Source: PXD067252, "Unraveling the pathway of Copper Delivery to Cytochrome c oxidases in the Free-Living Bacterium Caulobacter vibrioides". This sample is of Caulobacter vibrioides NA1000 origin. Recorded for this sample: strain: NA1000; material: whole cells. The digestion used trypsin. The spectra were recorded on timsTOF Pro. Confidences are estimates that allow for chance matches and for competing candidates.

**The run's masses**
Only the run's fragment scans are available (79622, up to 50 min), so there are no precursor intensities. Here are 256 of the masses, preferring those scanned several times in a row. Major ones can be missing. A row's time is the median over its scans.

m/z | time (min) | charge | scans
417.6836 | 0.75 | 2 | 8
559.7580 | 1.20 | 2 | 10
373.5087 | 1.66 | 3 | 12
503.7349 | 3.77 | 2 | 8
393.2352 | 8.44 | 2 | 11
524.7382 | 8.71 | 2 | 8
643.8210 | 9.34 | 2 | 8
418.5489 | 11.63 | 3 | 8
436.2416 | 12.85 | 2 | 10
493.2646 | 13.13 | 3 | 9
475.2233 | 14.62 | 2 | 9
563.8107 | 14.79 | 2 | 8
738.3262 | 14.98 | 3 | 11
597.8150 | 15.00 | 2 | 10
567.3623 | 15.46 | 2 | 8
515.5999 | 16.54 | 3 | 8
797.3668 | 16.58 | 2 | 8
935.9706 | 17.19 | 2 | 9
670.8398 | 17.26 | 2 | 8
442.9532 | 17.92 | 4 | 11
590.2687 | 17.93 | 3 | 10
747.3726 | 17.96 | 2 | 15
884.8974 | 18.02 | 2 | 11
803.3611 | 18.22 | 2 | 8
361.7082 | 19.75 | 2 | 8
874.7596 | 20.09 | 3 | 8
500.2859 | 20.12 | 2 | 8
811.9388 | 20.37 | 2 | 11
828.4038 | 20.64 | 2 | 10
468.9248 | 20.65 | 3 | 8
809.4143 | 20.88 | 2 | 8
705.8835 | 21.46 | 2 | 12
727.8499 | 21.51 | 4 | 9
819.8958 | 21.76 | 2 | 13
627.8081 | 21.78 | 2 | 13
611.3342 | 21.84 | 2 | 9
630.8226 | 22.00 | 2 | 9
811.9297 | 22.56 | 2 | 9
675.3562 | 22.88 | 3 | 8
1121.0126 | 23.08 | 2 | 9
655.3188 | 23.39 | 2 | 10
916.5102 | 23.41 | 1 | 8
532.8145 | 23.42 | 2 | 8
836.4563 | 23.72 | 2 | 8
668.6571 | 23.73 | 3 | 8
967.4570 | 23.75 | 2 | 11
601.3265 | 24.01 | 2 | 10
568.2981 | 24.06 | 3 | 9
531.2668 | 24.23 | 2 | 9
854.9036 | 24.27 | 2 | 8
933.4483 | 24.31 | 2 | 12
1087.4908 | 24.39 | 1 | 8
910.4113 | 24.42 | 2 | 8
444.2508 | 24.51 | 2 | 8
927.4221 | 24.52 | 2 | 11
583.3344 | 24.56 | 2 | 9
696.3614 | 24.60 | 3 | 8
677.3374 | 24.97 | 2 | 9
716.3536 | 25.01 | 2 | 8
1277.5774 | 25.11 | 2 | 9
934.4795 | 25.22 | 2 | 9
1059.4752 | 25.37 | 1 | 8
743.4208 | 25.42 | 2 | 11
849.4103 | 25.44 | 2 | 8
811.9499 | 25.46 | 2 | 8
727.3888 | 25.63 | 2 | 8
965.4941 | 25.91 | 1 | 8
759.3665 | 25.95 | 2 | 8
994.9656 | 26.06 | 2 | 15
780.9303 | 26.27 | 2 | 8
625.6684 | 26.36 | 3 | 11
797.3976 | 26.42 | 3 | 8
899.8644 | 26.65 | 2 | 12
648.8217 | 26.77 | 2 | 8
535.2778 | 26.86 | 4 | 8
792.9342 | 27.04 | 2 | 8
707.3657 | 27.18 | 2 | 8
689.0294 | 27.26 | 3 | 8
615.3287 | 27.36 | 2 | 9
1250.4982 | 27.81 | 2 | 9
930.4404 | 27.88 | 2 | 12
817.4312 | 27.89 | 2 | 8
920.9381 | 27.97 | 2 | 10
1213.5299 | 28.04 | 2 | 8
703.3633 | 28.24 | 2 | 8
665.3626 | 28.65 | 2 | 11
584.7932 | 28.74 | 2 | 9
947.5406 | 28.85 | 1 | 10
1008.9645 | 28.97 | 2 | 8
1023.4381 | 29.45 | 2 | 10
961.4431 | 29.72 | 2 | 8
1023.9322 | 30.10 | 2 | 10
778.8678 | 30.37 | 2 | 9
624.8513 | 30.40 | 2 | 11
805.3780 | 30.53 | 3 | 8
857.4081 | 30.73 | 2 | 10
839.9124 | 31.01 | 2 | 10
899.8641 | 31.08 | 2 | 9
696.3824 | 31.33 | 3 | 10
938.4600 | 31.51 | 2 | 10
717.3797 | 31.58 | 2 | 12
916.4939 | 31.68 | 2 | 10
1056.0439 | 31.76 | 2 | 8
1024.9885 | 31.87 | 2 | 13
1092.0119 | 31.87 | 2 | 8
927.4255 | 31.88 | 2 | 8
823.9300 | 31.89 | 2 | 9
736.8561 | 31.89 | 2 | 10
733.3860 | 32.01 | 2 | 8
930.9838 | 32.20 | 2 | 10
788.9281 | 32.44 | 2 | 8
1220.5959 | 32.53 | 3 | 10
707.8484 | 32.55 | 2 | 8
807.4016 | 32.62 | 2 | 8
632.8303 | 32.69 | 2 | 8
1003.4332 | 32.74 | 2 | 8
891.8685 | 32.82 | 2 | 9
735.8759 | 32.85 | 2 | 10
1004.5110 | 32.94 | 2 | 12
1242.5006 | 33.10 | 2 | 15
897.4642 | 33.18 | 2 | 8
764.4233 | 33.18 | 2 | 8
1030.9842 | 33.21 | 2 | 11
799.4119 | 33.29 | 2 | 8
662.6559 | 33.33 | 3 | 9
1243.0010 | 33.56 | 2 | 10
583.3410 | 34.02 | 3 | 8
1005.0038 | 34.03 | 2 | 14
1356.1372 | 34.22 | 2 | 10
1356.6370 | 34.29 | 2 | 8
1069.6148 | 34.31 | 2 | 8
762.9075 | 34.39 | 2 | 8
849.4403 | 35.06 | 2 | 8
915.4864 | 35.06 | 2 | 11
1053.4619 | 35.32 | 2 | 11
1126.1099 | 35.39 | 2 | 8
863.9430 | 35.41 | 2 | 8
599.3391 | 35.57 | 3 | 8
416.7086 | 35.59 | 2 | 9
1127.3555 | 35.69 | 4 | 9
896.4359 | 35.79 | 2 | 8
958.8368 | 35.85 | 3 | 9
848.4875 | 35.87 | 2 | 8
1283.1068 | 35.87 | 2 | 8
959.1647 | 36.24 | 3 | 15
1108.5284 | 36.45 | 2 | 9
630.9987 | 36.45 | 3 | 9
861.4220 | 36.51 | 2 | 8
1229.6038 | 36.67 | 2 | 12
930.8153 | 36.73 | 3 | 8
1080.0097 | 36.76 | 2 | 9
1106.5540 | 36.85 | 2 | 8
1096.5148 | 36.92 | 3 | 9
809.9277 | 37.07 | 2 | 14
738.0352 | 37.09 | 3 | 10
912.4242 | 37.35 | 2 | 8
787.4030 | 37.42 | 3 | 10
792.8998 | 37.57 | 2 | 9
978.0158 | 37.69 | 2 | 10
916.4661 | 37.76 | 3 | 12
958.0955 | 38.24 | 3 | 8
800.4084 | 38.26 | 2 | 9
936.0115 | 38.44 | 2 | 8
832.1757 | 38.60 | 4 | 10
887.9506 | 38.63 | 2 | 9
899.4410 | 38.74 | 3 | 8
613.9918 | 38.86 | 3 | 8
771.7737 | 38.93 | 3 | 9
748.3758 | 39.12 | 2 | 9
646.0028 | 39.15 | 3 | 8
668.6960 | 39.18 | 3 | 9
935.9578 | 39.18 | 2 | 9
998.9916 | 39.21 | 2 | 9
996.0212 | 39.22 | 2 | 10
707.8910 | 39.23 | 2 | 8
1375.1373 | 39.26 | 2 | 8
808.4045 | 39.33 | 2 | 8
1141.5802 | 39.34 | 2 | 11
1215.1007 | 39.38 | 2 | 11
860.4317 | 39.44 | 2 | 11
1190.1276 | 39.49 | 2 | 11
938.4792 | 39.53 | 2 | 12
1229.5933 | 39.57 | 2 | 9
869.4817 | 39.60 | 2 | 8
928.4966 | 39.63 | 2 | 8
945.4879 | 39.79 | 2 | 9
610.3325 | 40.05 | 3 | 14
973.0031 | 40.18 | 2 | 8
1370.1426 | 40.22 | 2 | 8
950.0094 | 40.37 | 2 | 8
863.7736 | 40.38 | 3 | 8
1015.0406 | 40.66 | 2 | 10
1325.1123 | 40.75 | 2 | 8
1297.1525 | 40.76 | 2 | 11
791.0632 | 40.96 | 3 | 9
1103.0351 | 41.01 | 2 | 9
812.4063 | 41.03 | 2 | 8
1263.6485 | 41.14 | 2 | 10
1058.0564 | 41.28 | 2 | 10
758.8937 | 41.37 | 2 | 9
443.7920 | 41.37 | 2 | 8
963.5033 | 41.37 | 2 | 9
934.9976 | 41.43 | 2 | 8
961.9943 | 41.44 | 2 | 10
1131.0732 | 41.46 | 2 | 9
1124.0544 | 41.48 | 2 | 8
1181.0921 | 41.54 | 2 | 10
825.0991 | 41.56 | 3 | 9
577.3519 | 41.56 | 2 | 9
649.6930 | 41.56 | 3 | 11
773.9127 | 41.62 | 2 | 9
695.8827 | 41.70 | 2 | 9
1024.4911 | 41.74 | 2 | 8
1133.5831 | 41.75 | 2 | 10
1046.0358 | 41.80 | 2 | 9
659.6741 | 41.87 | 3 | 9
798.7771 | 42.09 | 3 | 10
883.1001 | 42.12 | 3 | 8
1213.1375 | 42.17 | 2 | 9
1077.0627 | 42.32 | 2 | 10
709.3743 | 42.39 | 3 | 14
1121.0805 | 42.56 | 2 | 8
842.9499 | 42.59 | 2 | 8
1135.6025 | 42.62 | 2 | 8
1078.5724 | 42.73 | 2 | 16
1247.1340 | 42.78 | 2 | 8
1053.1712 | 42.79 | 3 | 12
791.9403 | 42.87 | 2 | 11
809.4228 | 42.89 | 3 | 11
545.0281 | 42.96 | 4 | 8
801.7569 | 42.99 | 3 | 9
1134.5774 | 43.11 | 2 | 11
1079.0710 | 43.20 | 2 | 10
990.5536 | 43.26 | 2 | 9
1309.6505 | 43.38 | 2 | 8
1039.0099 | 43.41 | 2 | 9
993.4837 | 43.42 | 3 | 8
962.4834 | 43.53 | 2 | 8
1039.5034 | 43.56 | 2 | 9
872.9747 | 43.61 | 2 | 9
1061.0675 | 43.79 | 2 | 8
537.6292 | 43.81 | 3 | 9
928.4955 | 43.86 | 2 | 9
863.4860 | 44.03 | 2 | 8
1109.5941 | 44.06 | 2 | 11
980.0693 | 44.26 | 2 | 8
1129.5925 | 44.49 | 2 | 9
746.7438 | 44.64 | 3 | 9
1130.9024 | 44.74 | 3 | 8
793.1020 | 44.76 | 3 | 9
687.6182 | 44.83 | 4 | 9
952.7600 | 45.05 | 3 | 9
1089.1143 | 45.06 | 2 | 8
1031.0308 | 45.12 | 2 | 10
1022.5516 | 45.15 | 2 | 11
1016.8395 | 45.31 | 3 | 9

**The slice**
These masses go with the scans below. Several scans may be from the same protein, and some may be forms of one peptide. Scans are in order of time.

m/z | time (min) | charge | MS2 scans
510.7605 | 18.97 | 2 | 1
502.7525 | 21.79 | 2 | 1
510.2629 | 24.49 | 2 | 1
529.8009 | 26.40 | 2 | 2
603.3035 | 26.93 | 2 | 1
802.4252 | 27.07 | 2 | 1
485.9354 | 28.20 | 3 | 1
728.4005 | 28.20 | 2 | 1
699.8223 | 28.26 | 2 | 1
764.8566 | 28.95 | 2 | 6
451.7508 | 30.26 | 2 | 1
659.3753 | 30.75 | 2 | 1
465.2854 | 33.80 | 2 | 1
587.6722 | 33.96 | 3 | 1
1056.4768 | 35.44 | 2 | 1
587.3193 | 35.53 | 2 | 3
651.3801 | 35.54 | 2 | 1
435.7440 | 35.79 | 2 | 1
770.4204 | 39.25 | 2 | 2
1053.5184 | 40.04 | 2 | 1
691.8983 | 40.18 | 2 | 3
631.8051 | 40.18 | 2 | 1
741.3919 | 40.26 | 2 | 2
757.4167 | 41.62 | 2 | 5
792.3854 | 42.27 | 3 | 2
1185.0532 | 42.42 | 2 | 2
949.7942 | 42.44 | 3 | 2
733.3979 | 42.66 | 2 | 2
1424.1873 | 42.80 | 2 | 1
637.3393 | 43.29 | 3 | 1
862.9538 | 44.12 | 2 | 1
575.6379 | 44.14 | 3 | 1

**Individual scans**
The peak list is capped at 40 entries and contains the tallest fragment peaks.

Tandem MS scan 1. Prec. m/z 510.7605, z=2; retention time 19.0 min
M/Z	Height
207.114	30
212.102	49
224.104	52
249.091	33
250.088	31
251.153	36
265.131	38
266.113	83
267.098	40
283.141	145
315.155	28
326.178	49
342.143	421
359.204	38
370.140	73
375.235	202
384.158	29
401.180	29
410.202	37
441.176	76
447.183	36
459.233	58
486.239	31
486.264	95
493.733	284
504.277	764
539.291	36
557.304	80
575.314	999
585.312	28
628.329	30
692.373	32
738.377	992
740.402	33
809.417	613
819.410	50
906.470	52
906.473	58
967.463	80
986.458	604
Leading candidate: NPAYAETVR - confident, 99%
Fragment ions: 212.102 = b2; 265.131 = b3-H2O; 266.113 = b3-NH3; 283.141 = b3; 375.235 = y3; 486.264 = y4-H2O; 504.277 = y4; 557.304 = y5-H2O; 575.314 = y5; 738.377 = y6; 809.417 = y7; 906.470 = y8

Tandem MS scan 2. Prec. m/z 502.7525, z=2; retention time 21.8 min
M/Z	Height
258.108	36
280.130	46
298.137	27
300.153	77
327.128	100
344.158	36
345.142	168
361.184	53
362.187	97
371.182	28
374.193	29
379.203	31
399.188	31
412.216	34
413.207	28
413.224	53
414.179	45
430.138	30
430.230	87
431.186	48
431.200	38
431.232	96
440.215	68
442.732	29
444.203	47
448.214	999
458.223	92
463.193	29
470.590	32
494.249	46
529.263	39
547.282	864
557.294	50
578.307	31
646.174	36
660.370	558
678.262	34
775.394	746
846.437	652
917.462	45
Leading candidate: SAADLVSGER - confident, 99%
Fragment ions: 258.108 = int(AAD); 327.128 = b4-H2O; 344.158 = y3-NH3; 345.142 = b4; 361.184 = y3; 379.203 = y7-H2O++; 430.230 = a5; 431.186 = y4-NH3; 440.215 = b5-H2O; 448.214 = y4; 458.223 = b5; 494.249 = precursor-NH3++; 529.263 = y5-H2O; 547.282 = y5; 557.294 = b6; 660.370 = y6; 775.394 = y7; 846.437 = y8; 917.462 = y9

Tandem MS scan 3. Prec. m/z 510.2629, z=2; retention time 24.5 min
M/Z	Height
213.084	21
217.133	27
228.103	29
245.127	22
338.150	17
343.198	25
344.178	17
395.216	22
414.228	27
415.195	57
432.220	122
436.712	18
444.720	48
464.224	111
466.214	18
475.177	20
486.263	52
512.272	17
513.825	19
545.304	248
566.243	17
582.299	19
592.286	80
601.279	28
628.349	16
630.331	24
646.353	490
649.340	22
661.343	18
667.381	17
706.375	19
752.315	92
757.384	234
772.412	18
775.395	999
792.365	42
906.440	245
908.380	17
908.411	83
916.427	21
Leading candidate: LMETLQER - confident, 99%
Fragment ions: 343.198 = int(TLQ); 415.195 = y3-NH3; 432.220 = y3; 444.720 = y7-H2O++; 545.304 = y4; 646.353 = y5; 757.384 = y6-H2O; 775.395 = y6; 906.440 = y7

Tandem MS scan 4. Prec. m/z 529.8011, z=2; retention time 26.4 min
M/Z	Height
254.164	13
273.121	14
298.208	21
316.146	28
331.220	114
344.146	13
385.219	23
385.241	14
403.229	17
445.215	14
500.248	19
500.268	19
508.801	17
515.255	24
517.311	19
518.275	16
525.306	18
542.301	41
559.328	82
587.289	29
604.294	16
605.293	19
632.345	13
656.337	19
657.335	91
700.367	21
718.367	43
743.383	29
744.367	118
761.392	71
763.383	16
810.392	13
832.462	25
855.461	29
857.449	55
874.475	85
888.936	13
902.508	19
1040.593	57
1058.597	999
Leading candidate: ALISDLDRR - confident, 99%
Fragment ions: 298.208 = b3; 316.146 = int(ISD); 331.220 = y2; 344.146 = int(DLD); 385.219 = int(LDR); 385.241 = b4; 500.268 = b5; 542.301 = y4-NH3; 559.328 = y4; 656.337 = y5-H2O; 657.335 = y5-NH3; 743.383 = y6-H2O; 744.367 = y6-NH3; 761.392 = y6; 857.449 = y7-NH3; 874.475 = y7

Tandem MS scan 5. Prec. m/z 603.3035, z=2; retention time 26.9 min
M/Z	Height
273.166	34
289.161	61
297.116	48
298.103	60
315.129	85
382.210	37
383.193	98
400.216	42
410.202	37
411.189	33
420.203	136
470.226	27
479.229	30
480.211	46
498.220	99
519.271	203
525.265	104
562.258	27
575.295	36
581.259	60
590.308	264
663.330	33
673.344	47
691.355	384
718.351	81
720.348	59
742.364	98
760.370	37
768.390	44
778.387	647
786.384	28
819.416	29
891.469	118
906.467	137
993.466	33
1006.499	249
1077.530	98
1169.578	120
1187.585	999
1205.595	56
Leading candidate: QADLSTAVMNR - confident, 99%
Fragment ions: 289.161 = y2; 297.116 = b3-H2O; 298.103 = b3-NH3; 315.129 = b3; 410.202 = b4-H2O; 411.189 = b4-NH3; 420.203 = y3; 498.220 = b5-NH3; 519.271 = y4; 590.308 = y5; 673.344 = y6-H2O; 691.355 = y6; 760.370 = y7-H2O; 768.390 = b8-H2O; 778.387 = y7; 891.469 = y8; 1006.499 = y9; 1077.530 = y10; 1205.595 = precursor

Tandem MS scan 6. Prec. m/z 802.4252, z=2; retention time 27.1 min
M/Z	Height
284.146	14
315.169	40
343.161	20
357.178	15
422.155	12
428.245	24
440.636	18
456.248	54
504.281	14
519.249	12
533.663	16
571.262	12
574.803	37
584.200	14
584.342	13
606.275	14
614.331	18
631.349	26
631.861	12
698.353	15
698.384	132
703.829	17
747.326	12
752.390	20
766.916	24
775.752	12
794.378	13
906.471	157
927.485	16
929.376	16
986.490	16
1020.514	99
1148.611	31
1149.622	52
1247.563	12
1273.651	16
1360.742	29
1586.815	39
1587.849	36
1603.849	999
Leading candidate: AGDVLKNPAYAETVR - confident, 99%
Fragment ions: 315.169 = a4; 343.161 = b4; 456.248 = b5; 504.281 = y4; 574.803 = y10++; 584.342 = b6; 631.349 = y11++; 698.384 = b7; 766.916 = y14++; 906.471 = y8; 1020.514 = y9; 1148.611 = y10; 1360.742 = y12; 1603.849 = precursor

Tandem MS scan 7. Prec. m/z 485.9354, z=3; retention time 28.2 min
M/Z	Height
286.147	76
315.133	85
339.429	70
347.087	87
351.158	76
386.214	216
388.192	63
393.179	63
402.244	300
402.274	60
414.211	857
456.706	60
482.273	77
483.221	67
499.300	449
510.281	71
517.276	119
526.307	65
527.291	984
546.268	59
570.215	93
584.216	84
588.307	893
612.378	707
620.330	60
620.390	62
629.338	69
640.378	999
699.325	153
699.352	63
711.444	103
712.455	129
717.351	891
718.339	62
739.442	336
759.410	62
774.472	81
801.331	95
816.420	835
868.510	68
Leading candidate: RGAEIIVEADQVR - confident, 99%
Fragment ions: 286.147 = y5-NH3++; 386.214 = a4; 402.244 = y3; 414.211 = b4; 499.300 = a5; 517.276 = y4; 527.291 = b5; 588.307 = y5; 612.378 = a6; 640.378 = b6; 717.351 = y6; 739.442 = b7; 816.420 = y7

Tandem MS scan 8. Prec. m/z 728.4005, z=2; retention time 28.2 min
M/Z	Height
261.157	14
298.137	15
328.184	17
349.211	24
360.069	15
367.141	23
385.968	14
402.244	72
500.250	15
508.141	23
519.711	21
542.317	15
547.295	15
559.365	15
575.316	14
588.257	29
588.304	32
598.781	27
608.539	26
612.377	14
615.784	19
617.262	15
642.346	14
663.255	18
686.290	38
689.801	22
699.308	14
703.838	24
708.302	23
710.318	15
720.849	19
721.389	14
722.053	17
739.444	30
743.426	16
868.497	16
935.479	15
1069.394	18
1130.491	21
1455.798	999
The same neutral mass as scan 7, in a different charge state and at about the same time. Recurring here: that scan's b7, y3 and y5.
Leading candidate: RGAEIIVEADQVR - fairly confident, 90%
Fragment ions: 402.244 = y3; 500.250 = y4-NH3; 588.304 = y5; 739.444 = b7; 868.497 = b8; 1455.798 = precursor

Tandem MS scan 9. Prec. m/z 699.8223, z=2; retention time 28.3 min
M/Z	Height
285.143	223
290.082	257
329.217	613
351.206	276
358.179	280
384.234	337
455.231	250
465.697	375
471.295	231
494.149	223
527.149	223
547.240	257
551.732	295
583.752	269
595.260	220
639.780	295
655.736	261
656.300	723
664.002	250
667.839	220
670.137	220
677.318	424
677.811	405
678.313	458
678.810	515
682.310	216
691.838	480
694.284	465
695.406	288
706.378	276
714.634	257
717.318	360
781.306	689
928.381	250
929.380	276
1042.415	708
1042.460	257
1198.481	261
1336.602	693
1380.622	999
Leading candidate: LSGVNFSGAEM(+15.99)DR - fairly confident, 90%
Fragment ions: 694.284 = y6; 717.318 = y7-CH4SO; 781.306 = y7; 928.381 = y8; 929.380 = y8 M+1; 1042.415 = y9

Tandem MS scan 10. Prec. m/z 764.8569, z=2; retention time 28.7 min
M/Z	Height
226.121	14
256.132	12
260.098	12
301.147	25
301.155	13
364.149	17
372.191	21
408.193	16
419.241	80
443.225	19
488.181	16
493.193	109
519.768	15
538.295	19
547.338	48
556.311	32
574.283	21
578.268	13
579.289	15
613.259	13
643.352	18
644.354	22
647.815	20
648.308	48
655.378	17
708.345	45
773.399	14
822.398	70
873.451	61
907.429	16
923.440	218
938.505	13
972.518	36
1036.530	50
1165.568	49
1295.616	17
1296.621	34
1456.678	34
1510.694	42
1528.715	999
Leading candidate: unknown
Part of the spectrum fits: AATQALVETAATGPAR (2+, m/z 764.41): 443.225 = b5; 556.311 = b6; 643.352 = y7; 655.378 = b7; 972.518 = y10

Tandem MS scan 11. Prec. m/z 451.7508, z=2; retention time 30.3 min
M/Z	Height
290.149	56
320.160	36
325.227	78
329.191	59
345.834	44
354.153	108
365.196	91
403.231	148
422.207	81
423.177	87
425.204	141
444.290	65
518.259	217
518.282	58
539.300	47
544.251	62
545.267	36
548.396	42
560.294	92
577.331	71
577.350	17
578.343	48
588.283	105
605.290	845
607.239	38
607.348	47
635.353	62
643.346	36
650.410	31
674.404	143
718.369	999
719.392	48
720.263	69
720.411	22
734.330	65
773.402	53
Compared with scan 4, this peptide measures about 156.10 Da lighter. Moved by the same mass: that scan's y4 to 403.231 (y3 here), y6 to 605.290 (y5 here), y7 to 718.369 (y6 here).
Leading candidate: ALISDLDR - confident, 99%
Fragment ions: 290.149 = y2; 403.231 = y3; 518.259 = y4; 605.290 = y5; 718.369 = y6

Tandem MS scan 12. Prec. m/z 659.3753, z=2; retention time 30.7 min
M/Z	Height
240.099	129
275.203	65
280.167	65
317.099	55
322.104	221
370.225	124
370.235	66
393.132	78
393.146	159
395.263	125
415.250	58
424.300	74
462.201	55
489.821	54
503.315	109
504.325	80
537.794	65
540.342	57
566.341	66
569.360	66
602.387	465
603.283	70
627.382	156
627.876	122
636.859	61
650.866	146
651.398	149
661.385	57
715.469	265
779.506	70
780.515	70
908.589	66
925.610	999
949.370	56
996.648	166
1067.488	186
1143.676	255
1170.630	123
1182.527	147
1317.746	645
Leading candidate: SSM(+15.99)APLIVLDKK - confident, 98%
Fragment ions: 275.203 = y2; 322.104 = b3; 393.146 = b4; 395.263 = int(APLI); 489.821 = y9-H2O++; 503.315 = y4; 602.387 = y5; 603.283 = b6; 650.866 = precursor-NH3++; 715.469 = y6; 908.589 = y8-NH3; 925.610 = y8; 996.648 = y9; 1143.676 = y10; 1317.746 = precursor

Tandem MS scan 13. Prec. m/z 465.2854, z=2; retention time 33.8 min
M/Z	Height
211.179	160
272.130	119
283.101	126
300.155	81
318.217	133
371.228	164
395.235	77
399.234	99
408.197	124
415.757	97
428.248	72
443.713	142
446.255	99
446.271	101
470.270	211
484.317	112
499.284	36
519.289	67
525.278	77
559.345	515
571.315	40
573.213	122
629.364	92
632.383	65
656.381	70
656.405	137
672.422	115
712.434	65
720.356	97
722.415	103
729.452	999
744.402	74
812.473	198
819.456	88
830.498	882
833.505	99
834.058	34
Leading candidate: VTGLIEGLK - confident, 99%
Fragment ions: 300.155 = int(IEG); 371.228 = b4; 415.757 = y8++; 428.248 = y4-H2O; 446.255 = y4; 484.317 = b5; 559.345 = y5; 672.422 = y6; 712.434 = y7-NH3; 729.452 = y7; 812.473 = y8-H2O; 830.498 = y8

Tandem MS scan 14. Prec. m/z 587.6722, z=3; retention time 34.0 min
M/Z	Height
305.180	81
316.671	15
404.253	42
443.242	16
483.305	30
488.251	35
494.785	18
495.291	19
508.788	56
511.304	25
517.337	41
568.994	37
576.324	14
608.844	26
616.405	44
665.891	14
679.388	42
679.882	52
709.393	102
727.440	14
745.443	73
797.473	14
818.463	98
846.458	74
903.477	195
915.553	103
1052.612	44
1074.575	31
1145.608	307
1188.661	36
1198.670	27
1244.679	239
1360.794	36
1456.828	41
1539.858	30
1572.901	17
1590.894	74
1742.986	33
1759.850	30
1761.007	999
Leading candidate: GLGVRPEHGLEVIVTGK - confident, 99%
Fragment ions: 305.180 = y3; 404.253 = y4; 443.242 = b9-H2O++; 483.305 = b5; 508.788 = b10++; 517.337 = y5; 616.405 = y6; 679.388 = b13++; 709.393 = b7; 727.440 = y7-H2O; 745.443 = y7; 818.463 = a8; 846.458 = b8; 903.477 = b9; 915.553 = y9; 1052.612 = y10; 1145.608 = b11; 1244.679 = b12; 1456.828 = b14; 1539.858 = b15-H2O; 1572.901 = y15-H2O; 1590.894 = y15; 1761.007 = precursor

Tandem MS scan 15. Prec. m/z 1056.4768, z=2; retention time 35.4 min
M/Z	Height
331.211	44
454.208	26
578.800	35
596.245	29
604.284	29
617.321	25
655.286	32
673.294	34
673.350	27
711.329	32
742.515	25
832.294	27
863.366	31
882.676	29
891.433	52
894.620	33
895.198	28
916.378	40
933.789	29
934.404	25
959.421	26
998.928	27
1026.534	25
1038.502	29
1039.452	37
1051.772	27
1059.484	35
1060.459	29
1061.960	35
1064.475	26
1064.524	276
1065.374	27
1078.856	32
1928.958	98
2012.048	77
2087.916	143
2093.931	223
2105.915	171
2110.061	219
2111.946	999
Leading candidate: MIGSGGTSPFGNN(+0.98)GYNPEGVR - leaning, 75%; or MIGSGGTSPFGN(+0.98)NGYNPEGVR - doubtful, 5%
These differ only in where the modification sits.
Fragment ions for the first candidate: 331.211 = y3; 604.284 = b7; 673.294 = b8-H2O; 711.329 = y13++; 891.433 = y8; 934.404 = y19++; 2111.946 = precursor

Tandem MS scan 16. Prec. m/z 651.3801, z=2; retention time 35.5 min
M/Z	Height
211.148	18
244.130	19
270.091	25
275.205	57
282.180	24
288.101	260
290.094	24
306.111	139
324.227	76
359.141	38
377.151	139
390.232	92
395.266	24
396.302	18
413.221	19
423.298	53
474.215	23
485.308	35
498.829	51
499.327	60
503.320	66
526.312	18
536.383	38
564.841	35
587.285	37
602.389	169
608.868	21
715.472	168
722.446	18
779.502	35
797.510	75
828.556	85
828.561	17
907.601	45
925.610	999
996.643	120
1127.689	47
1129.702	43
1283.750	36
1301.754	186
Compared with scan 12, the neutral mass is about 15.99 Da lighter. The peaks in common include that scan's y2, y4, y5, y6, y8 and y9. Shifted by that mass: that scan's b3 to 306.111, b4 to 377.151, b6 to 587.285, y10 to 1127.689.
Leading candidate: SSMAPLIVLDKK - confident, 99%
Fragment ions: 244.130 = int(DK); 275.205 = y2; 282.180 = int(APL); 288.101 = b3-H2O; 306.111 = b3; 324.227 = int(PLI); 359.141 = b4-H2O; 377.151 = b4; 390.232 = y3; 395.266 = int(APLI); 413.221 = int(MAPL); 423.298 = int(PLIV); 485.308 = y4-H2O; 498.829 = y9++; 499.327 = y9++ M+1; 503.320 = y4; 536.383 = int(PLIVL); 587.285 = b6; 602.389 = y5; 715.472 = y6; 828.556 = y7; 907.601 = y8-H2O; 925.610 = y8; 996.643 = y9; 1127.689 = y10; 1301.754 = precursor

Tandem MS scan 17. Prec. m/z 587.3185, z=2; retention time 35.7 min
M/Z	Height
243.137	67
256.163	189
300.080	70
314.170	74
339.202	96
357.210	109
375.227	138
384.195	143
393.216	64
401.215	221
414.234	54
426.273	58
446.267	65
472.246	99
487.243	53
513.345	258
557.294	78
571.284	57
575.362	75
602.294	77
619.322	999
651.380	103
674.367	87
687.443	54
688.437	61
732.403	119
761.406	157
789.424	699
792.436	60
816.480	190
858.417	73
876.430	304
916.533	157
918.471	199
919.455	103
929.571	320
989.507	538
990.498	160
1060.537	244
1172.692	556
Leading candidate: LAAEGLFAPER - confident, 99%
Fragment ions: 256.163 = b3; 384.195 = y3-NH3; 401.215 = y3; 472.246 = y4; 602.294 = y5-NH3; 619.322 = y5; 732.403 = y6; 789.424 = y7; 918.471 = y8; 989.507 = y9; 1060.537 = y10
Probably co-isolated: DKLELSLGGIK (2+, m/z 586.85): 357.210 = b3; 687.443 = y7; 816.480 = y8; 929.571 = y9

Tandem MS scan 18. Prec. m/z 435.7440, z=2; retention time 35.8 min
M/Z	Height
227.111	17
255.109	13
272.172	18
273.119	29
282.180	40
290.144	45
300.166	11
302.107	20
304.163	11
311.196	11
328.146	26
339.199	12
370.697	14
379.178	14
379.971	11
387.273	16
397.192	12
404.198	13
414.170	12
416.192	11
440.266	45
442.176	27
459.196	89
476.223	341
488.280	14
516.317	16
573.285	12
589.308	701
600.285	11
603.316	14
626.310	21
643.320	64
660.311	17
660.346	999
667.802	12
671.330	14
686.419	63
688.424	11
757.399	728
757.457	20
Leading candidate: LPALWDR - confident, 99%
Fragment ions: 273.119 = y2-NH3; 282.180 = b3; 290.144 = y2; 459.196 = y3-NH3; 476.223 = y3; 589.308 = y4; 643.320 = y5-NH3; 660.346 = y5; 757.399 = y6
Probably co-isolated: IAGLEVLR (2+, m/z 435.77): 387.273 = y3; 516.317 = y4; 686.419 = y6; 757.457 = y7

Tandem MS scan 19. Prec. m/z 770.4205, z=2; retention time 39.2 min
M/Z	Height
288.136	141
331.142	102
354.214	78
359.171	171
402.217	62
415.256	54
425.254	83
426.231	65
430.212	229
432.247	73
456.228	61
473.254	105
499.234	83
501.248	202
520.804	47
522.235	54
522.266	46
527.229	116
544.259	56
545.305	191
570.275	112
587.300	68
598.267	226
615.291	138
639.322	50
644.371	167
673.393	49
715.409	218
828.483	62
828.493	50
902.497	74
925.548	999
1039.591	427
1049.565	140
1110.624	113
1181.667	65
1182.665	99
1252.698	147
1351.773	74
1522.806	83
Leading candidate: GMVAAANPLAVEAGLR - confident, 99%
Fragment ions: 288.136 = b3; 359.171 = b4; 402.217 = a5; 430.212 = b5; 473.254 = a6; 501.248 = b6; 545.305 = y5; 587.300 = a7; 598.267 = b7-NH3; 615.291 = b7; 644.371 = y6; 715.409 = y7; 828.493 = y8; 925.548 = y9; 1039.591 = y10; 1110.624 = y11; 1181.667 = y12; 1252.698 = y13; 1351.773 = y14

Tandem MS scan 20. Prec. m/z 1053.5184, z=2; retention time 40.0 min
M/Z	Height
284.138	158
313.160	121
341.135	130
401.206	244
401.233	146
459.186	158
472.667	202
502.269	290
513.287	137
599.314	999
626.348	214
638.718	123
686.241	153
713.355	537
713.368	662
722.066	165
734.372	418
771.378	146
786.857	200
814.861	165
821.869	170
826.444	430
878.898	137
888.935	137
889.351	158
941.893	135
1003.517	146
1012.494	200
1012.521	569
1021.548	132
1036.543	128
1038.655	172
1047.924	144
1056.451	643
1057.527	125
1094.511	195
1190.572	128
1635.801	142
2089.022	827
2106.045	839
Leading candidate: VTEIYQSC(+57.02)IWLNPTPER - fairly confident, 90%
Fragment ions: 502.269 = y4; 599.314 = y5; 713.355 = y6; 734.372 = b6; 826.444 = y7; 888.935 = y14++; 1012.521 = y8; 1094.511 = b9

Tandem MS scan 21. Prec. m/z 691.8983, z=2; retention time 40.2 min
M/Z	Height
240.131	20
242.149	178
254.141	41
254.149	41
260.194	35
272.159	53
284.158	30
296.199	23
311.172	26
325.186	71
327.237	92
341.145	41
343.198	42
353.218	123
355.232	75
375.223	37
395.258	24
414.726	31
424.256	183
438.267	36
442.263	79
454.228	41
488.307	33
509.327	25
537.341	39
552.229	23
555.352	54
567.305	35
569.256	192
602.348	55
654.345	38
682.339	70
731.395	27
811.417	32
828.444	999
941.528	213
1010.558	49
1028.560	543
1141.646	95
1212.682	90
Leading candidate: VAAISLPENLDLK - confident, 99%
Fragment ions: 242.149 = b3; 254.149 = int(AIS-H2O); 260.194 = y2; 272.159 = int(AIS); 327.237 = a4; 341.145 = int(PEN); 343.198 = int(AAIS); 355.232 = b4; 375.223 = y3; 414.726 = y7++; 424.256 = b5-H2O; 442.263 = b5; 454.228 = int(LPEN); 488.307 = y4; 537.341 = b6-H2O; 555.352 = b6; 569.256 = int(PENLD); 602.348 = y5; 682.339 = int(PENLDL); 731.395 = y6; 811.417 = y7-NH3; 828.444 = y7; 941.528 = y8; 1010.558 = y9-H2O; 1028.560 = y9; 1141.646 = y10; 1212.682 = y11

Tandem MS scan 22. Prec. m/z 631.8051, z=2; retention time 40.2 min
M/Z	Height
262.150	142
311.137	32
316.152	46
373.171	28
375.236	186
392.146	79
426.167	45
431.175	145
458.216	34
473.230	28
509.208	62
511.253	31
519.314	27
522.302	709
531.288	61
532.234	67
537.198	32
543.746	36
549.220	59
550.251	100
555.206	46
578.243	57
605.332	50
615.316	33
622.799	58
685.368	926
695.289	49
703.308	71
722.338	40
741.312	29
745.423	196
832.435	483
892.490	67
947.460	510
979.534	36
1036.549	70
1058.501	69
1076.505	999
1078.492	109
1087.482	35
Leading candidate: SVEDFYFLSR - confident, 99%
Fragment ions: 262.150 = y2; 311.137 = int(FY); 316.152 = b3; 375.236 = y3; 392.146 = int(EDF); 426.167 = int(DFY); 431.175 = b4; 511.253 = int(YFLS); 522.302 = y4; 550.251 = a5; 555.206 = int(EDFY); 578.243 = b5; 622.799 = precursor-H2O++; 685.368 = y5; 741.312 = b6; 832.435 = y6; 947.460 = y7; 1058.501 = y8-H2O; 1076.505 = y8

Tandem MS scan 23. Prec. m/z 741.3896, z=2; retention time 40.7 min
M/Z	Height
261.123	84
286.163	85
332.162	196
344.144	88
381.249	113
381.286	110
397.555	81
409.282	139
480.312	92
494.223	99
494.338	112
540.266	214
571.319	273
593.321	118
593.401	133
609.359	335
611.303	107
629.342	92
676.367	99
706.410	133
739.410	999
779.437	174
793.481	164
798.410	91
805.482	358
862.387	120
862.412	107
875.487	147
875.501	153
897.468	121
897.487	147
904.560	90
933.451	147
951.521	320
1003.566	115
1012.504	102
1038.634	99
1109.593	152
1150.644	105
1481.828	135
Leading candidate: M(+15.99)LAFGAPIAGLNYK - fairly confident, 90%
Fragment ions: 261.123 = b2; 332.162 = b3; 875.501 = y8; 1003.566 = y10; 1150.644 = y11

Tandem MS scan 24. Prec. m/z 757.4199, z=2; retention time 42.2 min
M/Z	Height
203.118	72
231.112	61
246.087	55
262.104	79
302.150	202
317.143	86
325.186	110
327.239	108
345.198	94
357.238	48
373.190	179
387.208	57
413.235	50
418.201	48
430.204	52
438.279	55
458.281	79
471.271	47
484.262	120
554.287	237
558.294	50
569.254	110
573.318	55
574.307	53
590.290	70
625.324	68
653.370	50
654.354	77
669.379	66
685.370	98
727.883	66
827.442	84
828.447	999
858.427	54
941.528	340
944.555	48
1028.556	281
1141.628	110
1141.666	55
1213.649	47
Against scan 21, this peptide measures about 131.04 Da heavier. The peaks in common include scan 21's y7, y8, y9 and y10. Shifted by that mass: scan 21's b3 to 373.190 (b4 here), b5 to 573.318 (b6 here).
Leading candidate: MVAAISLPENLDLK - fairly confident, 90%
Fragment ions: 203.118 = a2; 231.112 = b2; 302.150 = b3; 373.190 = b4; 471.271 = y8++; 569.254 = int(PENLD); 573.318 = b6; 828.447 = y7; 941.528 = y8; 1028.556 = y9; 1141.628 = y10

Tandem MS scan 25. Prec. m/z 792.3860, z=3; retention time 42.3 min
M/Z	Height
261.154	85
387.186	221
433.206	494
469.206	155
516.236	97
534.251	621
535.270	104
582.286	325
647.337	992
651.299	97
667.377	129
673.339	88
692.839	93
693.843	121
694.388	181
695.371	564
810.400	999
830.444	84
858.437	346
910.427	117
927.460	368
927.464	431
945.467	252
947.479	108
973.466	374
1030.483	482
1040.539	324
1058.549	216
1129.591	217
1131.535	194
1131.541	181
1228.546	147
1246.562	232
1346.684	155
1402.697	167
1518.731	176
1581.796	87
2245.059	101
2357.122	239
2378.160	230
Leading candidate: LPQDQIYSLADTGYYLTGDGGK - confident, 99%
Fragment ions: 261.154 = y3; 387.186 = int(SLAD); 433.206 = y5; 469.206 = int(PQDQ); 516.236 = y6-H2O; 534.251 = y6; 582.286 = b5; 647.337 = y7; 667.377 = a6; 695.371 = b6; 810.400 = y8; 830.444 = a7; 858.437 = b7; 927.460 = b8-H2O; 945.467 = b8; 973.466 = y9; 1030.483 = y10; 1040.539 = b9-H2O; 1058.549 = b9; 1129.591 = b10; 1131.535 = y11; 1228.546 = y12-H2O; 1246.562 = y12; 1402.697 = b13; 2245.059 = y21-NH3

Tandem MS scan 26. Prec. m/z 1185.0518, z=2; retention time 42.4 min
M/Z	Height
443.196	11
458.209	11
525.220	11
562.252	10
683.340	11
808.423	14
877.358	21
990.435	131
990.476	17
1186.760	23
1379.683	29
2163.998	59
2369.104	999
Leading candidate: FGPDGAC(+57.02)TAIPSLTADSDFDIAK - tentative, 60%
Fragment ions: 877.358 = b9; 990.435 = b10; 1379.683 = y13; 2369.104 = precursor

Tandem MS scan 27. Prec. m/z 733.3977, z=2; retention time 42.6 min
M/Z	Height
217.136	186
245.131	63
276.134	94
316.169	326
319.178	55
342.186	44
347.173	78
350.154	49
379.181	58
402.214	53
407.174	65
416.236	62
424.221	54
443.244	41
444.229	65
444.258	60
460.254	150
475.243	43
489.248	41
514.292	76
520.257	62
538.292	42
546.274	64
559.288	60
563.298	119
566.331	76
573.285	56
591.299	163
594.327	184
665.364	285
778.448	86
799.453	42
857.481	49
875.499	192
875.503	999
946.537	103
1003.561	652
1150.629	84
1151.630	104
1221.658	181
Compared with scan 23, the neutral mass is about 15.98 Da lighter. Recurring here: scan 23's y8, y10 and y11.
Leading candidate: MLAFGAPIAGLNYK - confident, 99%
Fragment ions: 217.136 = a2; 245.131 = b2; 276.134 = int(AFG); 316.169 = b3; 347.173 = int(AFGA); 424.221 = y3; 520.257 = b5; 563.298 = a6; 566.331 = int(PIAGLN); 573.285 = b6-H2O; 591.299 = b6; 594.327 = y5; 665.364 = y6; 778.448 = y7; 875.499 = y8; 946.537 = y9; 1003.561 = y10; 1150.629 = y11; 1151.630 = y11 M+1; 1221.658 = y12

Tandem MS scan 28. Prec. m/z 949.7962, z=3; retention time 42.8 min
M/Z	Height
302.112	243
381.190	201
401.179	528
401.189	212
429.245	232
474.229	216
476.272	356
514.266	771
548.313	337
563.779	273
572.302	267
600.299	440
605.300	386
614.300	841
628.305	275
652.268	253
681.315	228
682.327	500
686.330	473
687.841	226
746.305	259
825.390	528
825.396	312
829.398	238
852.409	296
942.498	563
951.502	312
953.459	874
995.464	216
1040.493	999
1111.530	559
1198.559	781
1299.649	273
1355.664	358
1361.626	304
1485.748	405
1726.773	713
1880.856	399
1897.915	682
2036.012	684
Leading candidate: VWDINGGSLTTTAGLYSASQDYATDLK - fairly confident, 90%
Fragment ions: 302.112 = int(WD); 401.179 = b3; 476.272 = y4; 514.266 = b4; 628.305 = b5; 681.315 = y12++; 825.396 = y7; 852.409 = y16++; 953.459 = y8; 1040.493 = y9; 1111.530 = y10; 1198.559 = y11; 1355.664 = b14-H2O; 1361.626 = y12

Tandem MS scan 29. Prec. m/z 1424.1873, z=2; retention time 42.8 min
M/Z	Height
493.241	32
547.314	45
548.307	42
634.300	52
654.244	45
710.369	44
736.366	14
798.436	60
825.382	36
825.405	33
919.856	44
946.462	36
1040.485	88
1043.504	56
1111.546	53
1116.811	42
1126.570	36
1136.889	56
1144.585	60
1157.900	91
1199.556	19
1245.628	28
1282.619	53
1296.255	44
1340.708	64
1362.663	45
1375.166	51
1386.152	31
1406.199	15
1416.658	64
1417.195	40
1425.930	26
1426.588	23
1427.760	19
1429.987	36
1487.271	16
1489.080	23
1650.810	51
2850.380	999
The same neutral mass as scan 28, at another charge and at about the same time. The peaks in common include that scan's y7, y9 and y10.
Leading candidate: VWDINGGSLTTTAGLYSASQDYATDLK - fairly confident, 90%
Fragment ions: 547.314 = y5; 710.369 = y6; 825.405 = y7; 1040.485 = y9; 1043.504 = b10; 1111.546 = y10; 1126.570 = b11-H2O; 1144.585 = b11; 1245.628 = b12

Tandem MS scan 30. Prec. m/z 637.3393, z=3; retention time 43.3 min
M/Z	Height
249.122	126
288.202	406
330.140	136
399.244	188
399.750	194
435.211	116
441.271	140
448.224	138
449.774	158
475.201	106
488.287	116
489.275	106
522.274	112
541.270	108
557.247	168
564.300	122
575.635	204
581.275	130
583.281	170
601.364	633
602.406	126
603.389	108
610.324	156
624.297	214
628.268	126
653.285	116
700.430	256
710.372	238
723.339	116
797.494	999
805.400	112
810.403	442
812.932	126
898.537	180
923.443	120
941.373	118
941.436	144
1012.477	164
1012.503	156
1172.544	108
Leading candidate: APTPTAAAEMATPVLAELR - confident, 99%
Fragment ions: 288.202 = y2; 399.244 = y7++; 399.750 = y7++ M+1; 449.774 = y8++; 488.287 = y4; 601.364 = y5; 610.324 = b7; 700.430 = y6; 797.494 = y7; 810.403 = b9; 898.537 = y8; 923.443 = b10-H2O; 941.436 = b10; 1012.477 = b11

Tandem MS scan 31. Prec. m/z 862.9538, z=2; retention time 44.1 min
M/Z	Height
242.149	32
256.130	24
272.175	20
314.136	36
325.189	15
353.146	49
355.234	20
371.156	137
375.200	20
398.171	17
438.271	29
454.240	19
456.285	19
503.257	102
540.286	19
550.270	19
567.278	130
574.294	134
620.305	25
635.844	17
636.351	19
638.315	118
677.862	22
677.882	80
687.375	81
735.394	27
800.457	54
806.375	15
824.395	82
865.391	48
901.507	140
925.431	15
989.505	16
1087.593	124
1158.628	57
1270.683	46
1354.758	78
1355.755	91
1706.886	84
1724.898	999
Leading candidate: GPTDPVAWTLLAQAER - confident, 99%
Fragment ions: 256.130 = b3; 314.136 = int(PTD); 353.146 = b4-H2O; 371.156 = b4; 375.200 = y3; 503.257 = y4; 567.278 = b6; 574.294 = y5; 620.305 = b7-H2O; 638.315 = b7; 677.882 = y12++; 687.375 = y6; 735.394 = y13++; 800.457 = y7; 806.375 = b8-H2O; 824.395 = b8; 901.507 = y8; 925.431 = b9; 1087.593 = y9; 1158.628 = y10; 1354.758 = y12; 1355.755 = y12 M+1; 1724.898 = precursor

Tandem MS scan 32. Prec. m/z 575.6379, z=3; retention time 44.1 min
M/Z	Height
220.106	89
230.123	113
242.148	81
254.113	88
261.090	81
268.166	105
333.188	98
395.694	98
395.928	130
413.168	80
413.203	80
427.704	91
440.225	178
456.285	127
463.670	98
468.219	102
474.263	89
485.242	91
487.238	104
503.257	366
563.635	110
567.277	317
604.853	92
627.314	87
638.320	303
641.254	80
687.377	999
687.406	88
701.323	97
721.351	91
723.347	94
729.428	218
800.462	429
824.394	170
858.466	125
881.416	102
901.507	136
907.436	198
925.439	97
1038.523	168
Same neutral mass as scan 31, in a different charge state and at about the same time. The peaks in common include that scan's b6, b7, b8, b9, y4, y6, y7 and y8.
Leading candidate: GPTDPVAWTLLAQAER - fairly confident, 90%
Fragment ions: 268.166 = int(PVA); 413.203 = int(TDPV); 485.242 = y4-H2O; 503.257 = y4; 567.277 = b6; 638.320 = b7; 687.377 = y6; 800.462 = y7; 824.394 = b8; 901.507 = y8; 907.436 = b9-H2O; 925.439 = b9; 1038.523 = b10

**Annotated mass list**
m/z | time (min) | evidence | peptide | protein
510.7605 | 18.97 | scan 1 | NPAYAETVR | Glutathione hydrolase proenzyme (A0A0H3C5S0)
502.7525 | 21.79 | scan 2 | SAADLVSGER | xseA
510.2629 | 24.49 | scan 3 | LMETLQER | VWA domain-containing protein (A0A0H3C952)
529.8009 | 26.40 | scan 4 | ALISDLDRR | xseA
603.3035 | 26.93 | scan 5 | QADLSTAVMNR | Pentapeptide repeat protein (A0A0H3C9J2)
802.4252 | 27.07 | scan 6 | AGDVLKNPAYAETVR | Glutathione hydrolase proenzyme (A0A0H3C5S0)
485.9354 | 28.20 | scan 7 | RGAEIIVEADQVR | STAS domain protein (A0A0H3C3R0)
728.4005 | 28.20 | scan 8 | RGAEIIVEADQVR | STAS domain protein (A0A0H3C3R0)
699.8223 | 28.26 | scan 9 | LSGVNFSGAEM(+15.99)DR | Pentapeptide repeat protein (A0A0H3C9J2)
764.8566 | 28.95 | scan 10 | unknown | -
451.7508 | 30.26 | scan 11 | ALISDLDR | xseA
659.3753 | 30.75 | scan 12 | SSM(+15.99)APLIVLDKK | Glutathione hydrolase proenzyme (A0A0H3C5S0)
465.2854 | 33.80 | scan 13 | VTGLIEGLK | MutT/nudix family hydrolase (A0A0H3C7B5)
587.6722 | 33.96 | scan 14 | GLGVRPEHGLEVIVTGK | xseA
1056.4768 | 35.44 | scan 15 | MIGSGGTSPFGNN(+0.98)GYNPEGVR (site uncertain) | VWA domain-containing protein (A0A0H3C952)
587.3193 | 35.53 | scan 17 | LAAEGLFAPER | xseA
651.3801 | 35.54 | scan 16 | SSMAPLIVLDKK | Glutathione hydrolase proenzyme (A0A0H3C5S0)
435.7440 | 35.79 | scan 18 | LPALWDR | xseA
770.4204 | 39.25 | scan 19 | GMVAAANPLAVEAGLR | Glutathione hydrolase proenzyme (A0A0H3C5S0)
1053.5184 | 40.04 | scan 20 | VTEIYQSC(+57.02)IWLNPTPER | VWA domain-containing protein (A0A0H3C952)
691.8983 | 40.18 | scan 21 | VAAISLPENLDLK | STAS domain protein (A0A0H3C3R0)
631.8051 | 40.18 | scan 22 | SVEDFYFLSR | VWA domain-containing protein (A0A0H3C952)
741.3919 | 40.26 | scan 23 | M(+15.99)LAFGAPIAGLNYK | MutT/nudix family hydrolase (A0A0H3C7B5)
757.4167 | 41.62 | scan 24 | MVAAISLPENLDLK | STAS domain protein (A0A0H3C3R0)
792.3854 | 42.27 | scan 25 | LPQDQIYSLADTGYYLTGDGGK | Uncharacterized protein (A0A0H3C660)
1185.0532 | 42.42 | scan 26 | FGPDGAC(+57.02)TAIPSLTADSDFDIAK (uncertain) | Ring hydroxylating diooxygenase (A0A0H3C7S2), if the peptide is right
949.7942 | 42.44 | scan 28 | VWDINGGSLTTTAGLYSASQDYATDLK | TonB-dependent receptor (A0A0H3CBW4)
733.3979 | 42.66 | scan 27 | MLAFGAPIAGLNYK | MutT/nudix family hydrolase (A0A0H3C7B5)
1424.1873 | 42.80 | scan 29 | VWDINGGSLTTTAGLYSASQDYATDLK | TonB-dependent receptor (A0A0H3CBW4)
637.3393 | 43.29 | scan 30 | APTPTAAAEMATPVLAELR | xseA
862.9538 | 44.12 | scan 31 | GPTDPVAWTLLAQAER | Glutathione hydrolase proenzyme (A0A0H3C5S0)
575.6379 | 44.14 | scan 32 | GPTDPVAWTLLAQAER | Glutathione hydrolase proenzyme (A0A0H3C5S0)

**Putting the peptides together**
- Scans 1, 6, 12, 16, 19, 31 and 32: 5 peptides of Glutathione hydrolase proenzyme (CCNA_00565, A0A0H3C5S0). These scans cover residues 46-61, 217-231, 316-331 and 462-473 of its 580 residues.
- Scans 2, 4, 11, 14, 17, 18 and 30: 7 peptides of Exodeoxyribonuclease 7 large subunit (xseA, B8GYM1). These scans cover residues 73-89, 125-135, 262-289, 395-401 and 450-459 of its 505 residues.
- Scans 3, 15, 20 and 22: 4 peptides of VWA domain-containing protein (CCNA_02155, A0A0H3C952). These scans cover residues 36-45, 110-117, 131-151 and 339-355 of its 392 residues.
- Scans 5 and 9: 2 peptides of Pentapeptide repeat protein (CCNA_01967, A0A0H3C9J2). These scans cover residues 65-75 and 123-135 of its 165 residues.
- Scans 7, 8, 21 and 24: 3 peptides of STAS domain protein (CCNA_00440, A0A0H3C3R0). These scans cover residues 1-14 and 27-39 of its 95 residues.
- Scans 13, 23 and 27: 2 peptides of MutT/nudix family hydrolase (CCNA_01184, A0A0H3C7B5). These scans cover residues 1-14 and 105-113 of its 148 residues.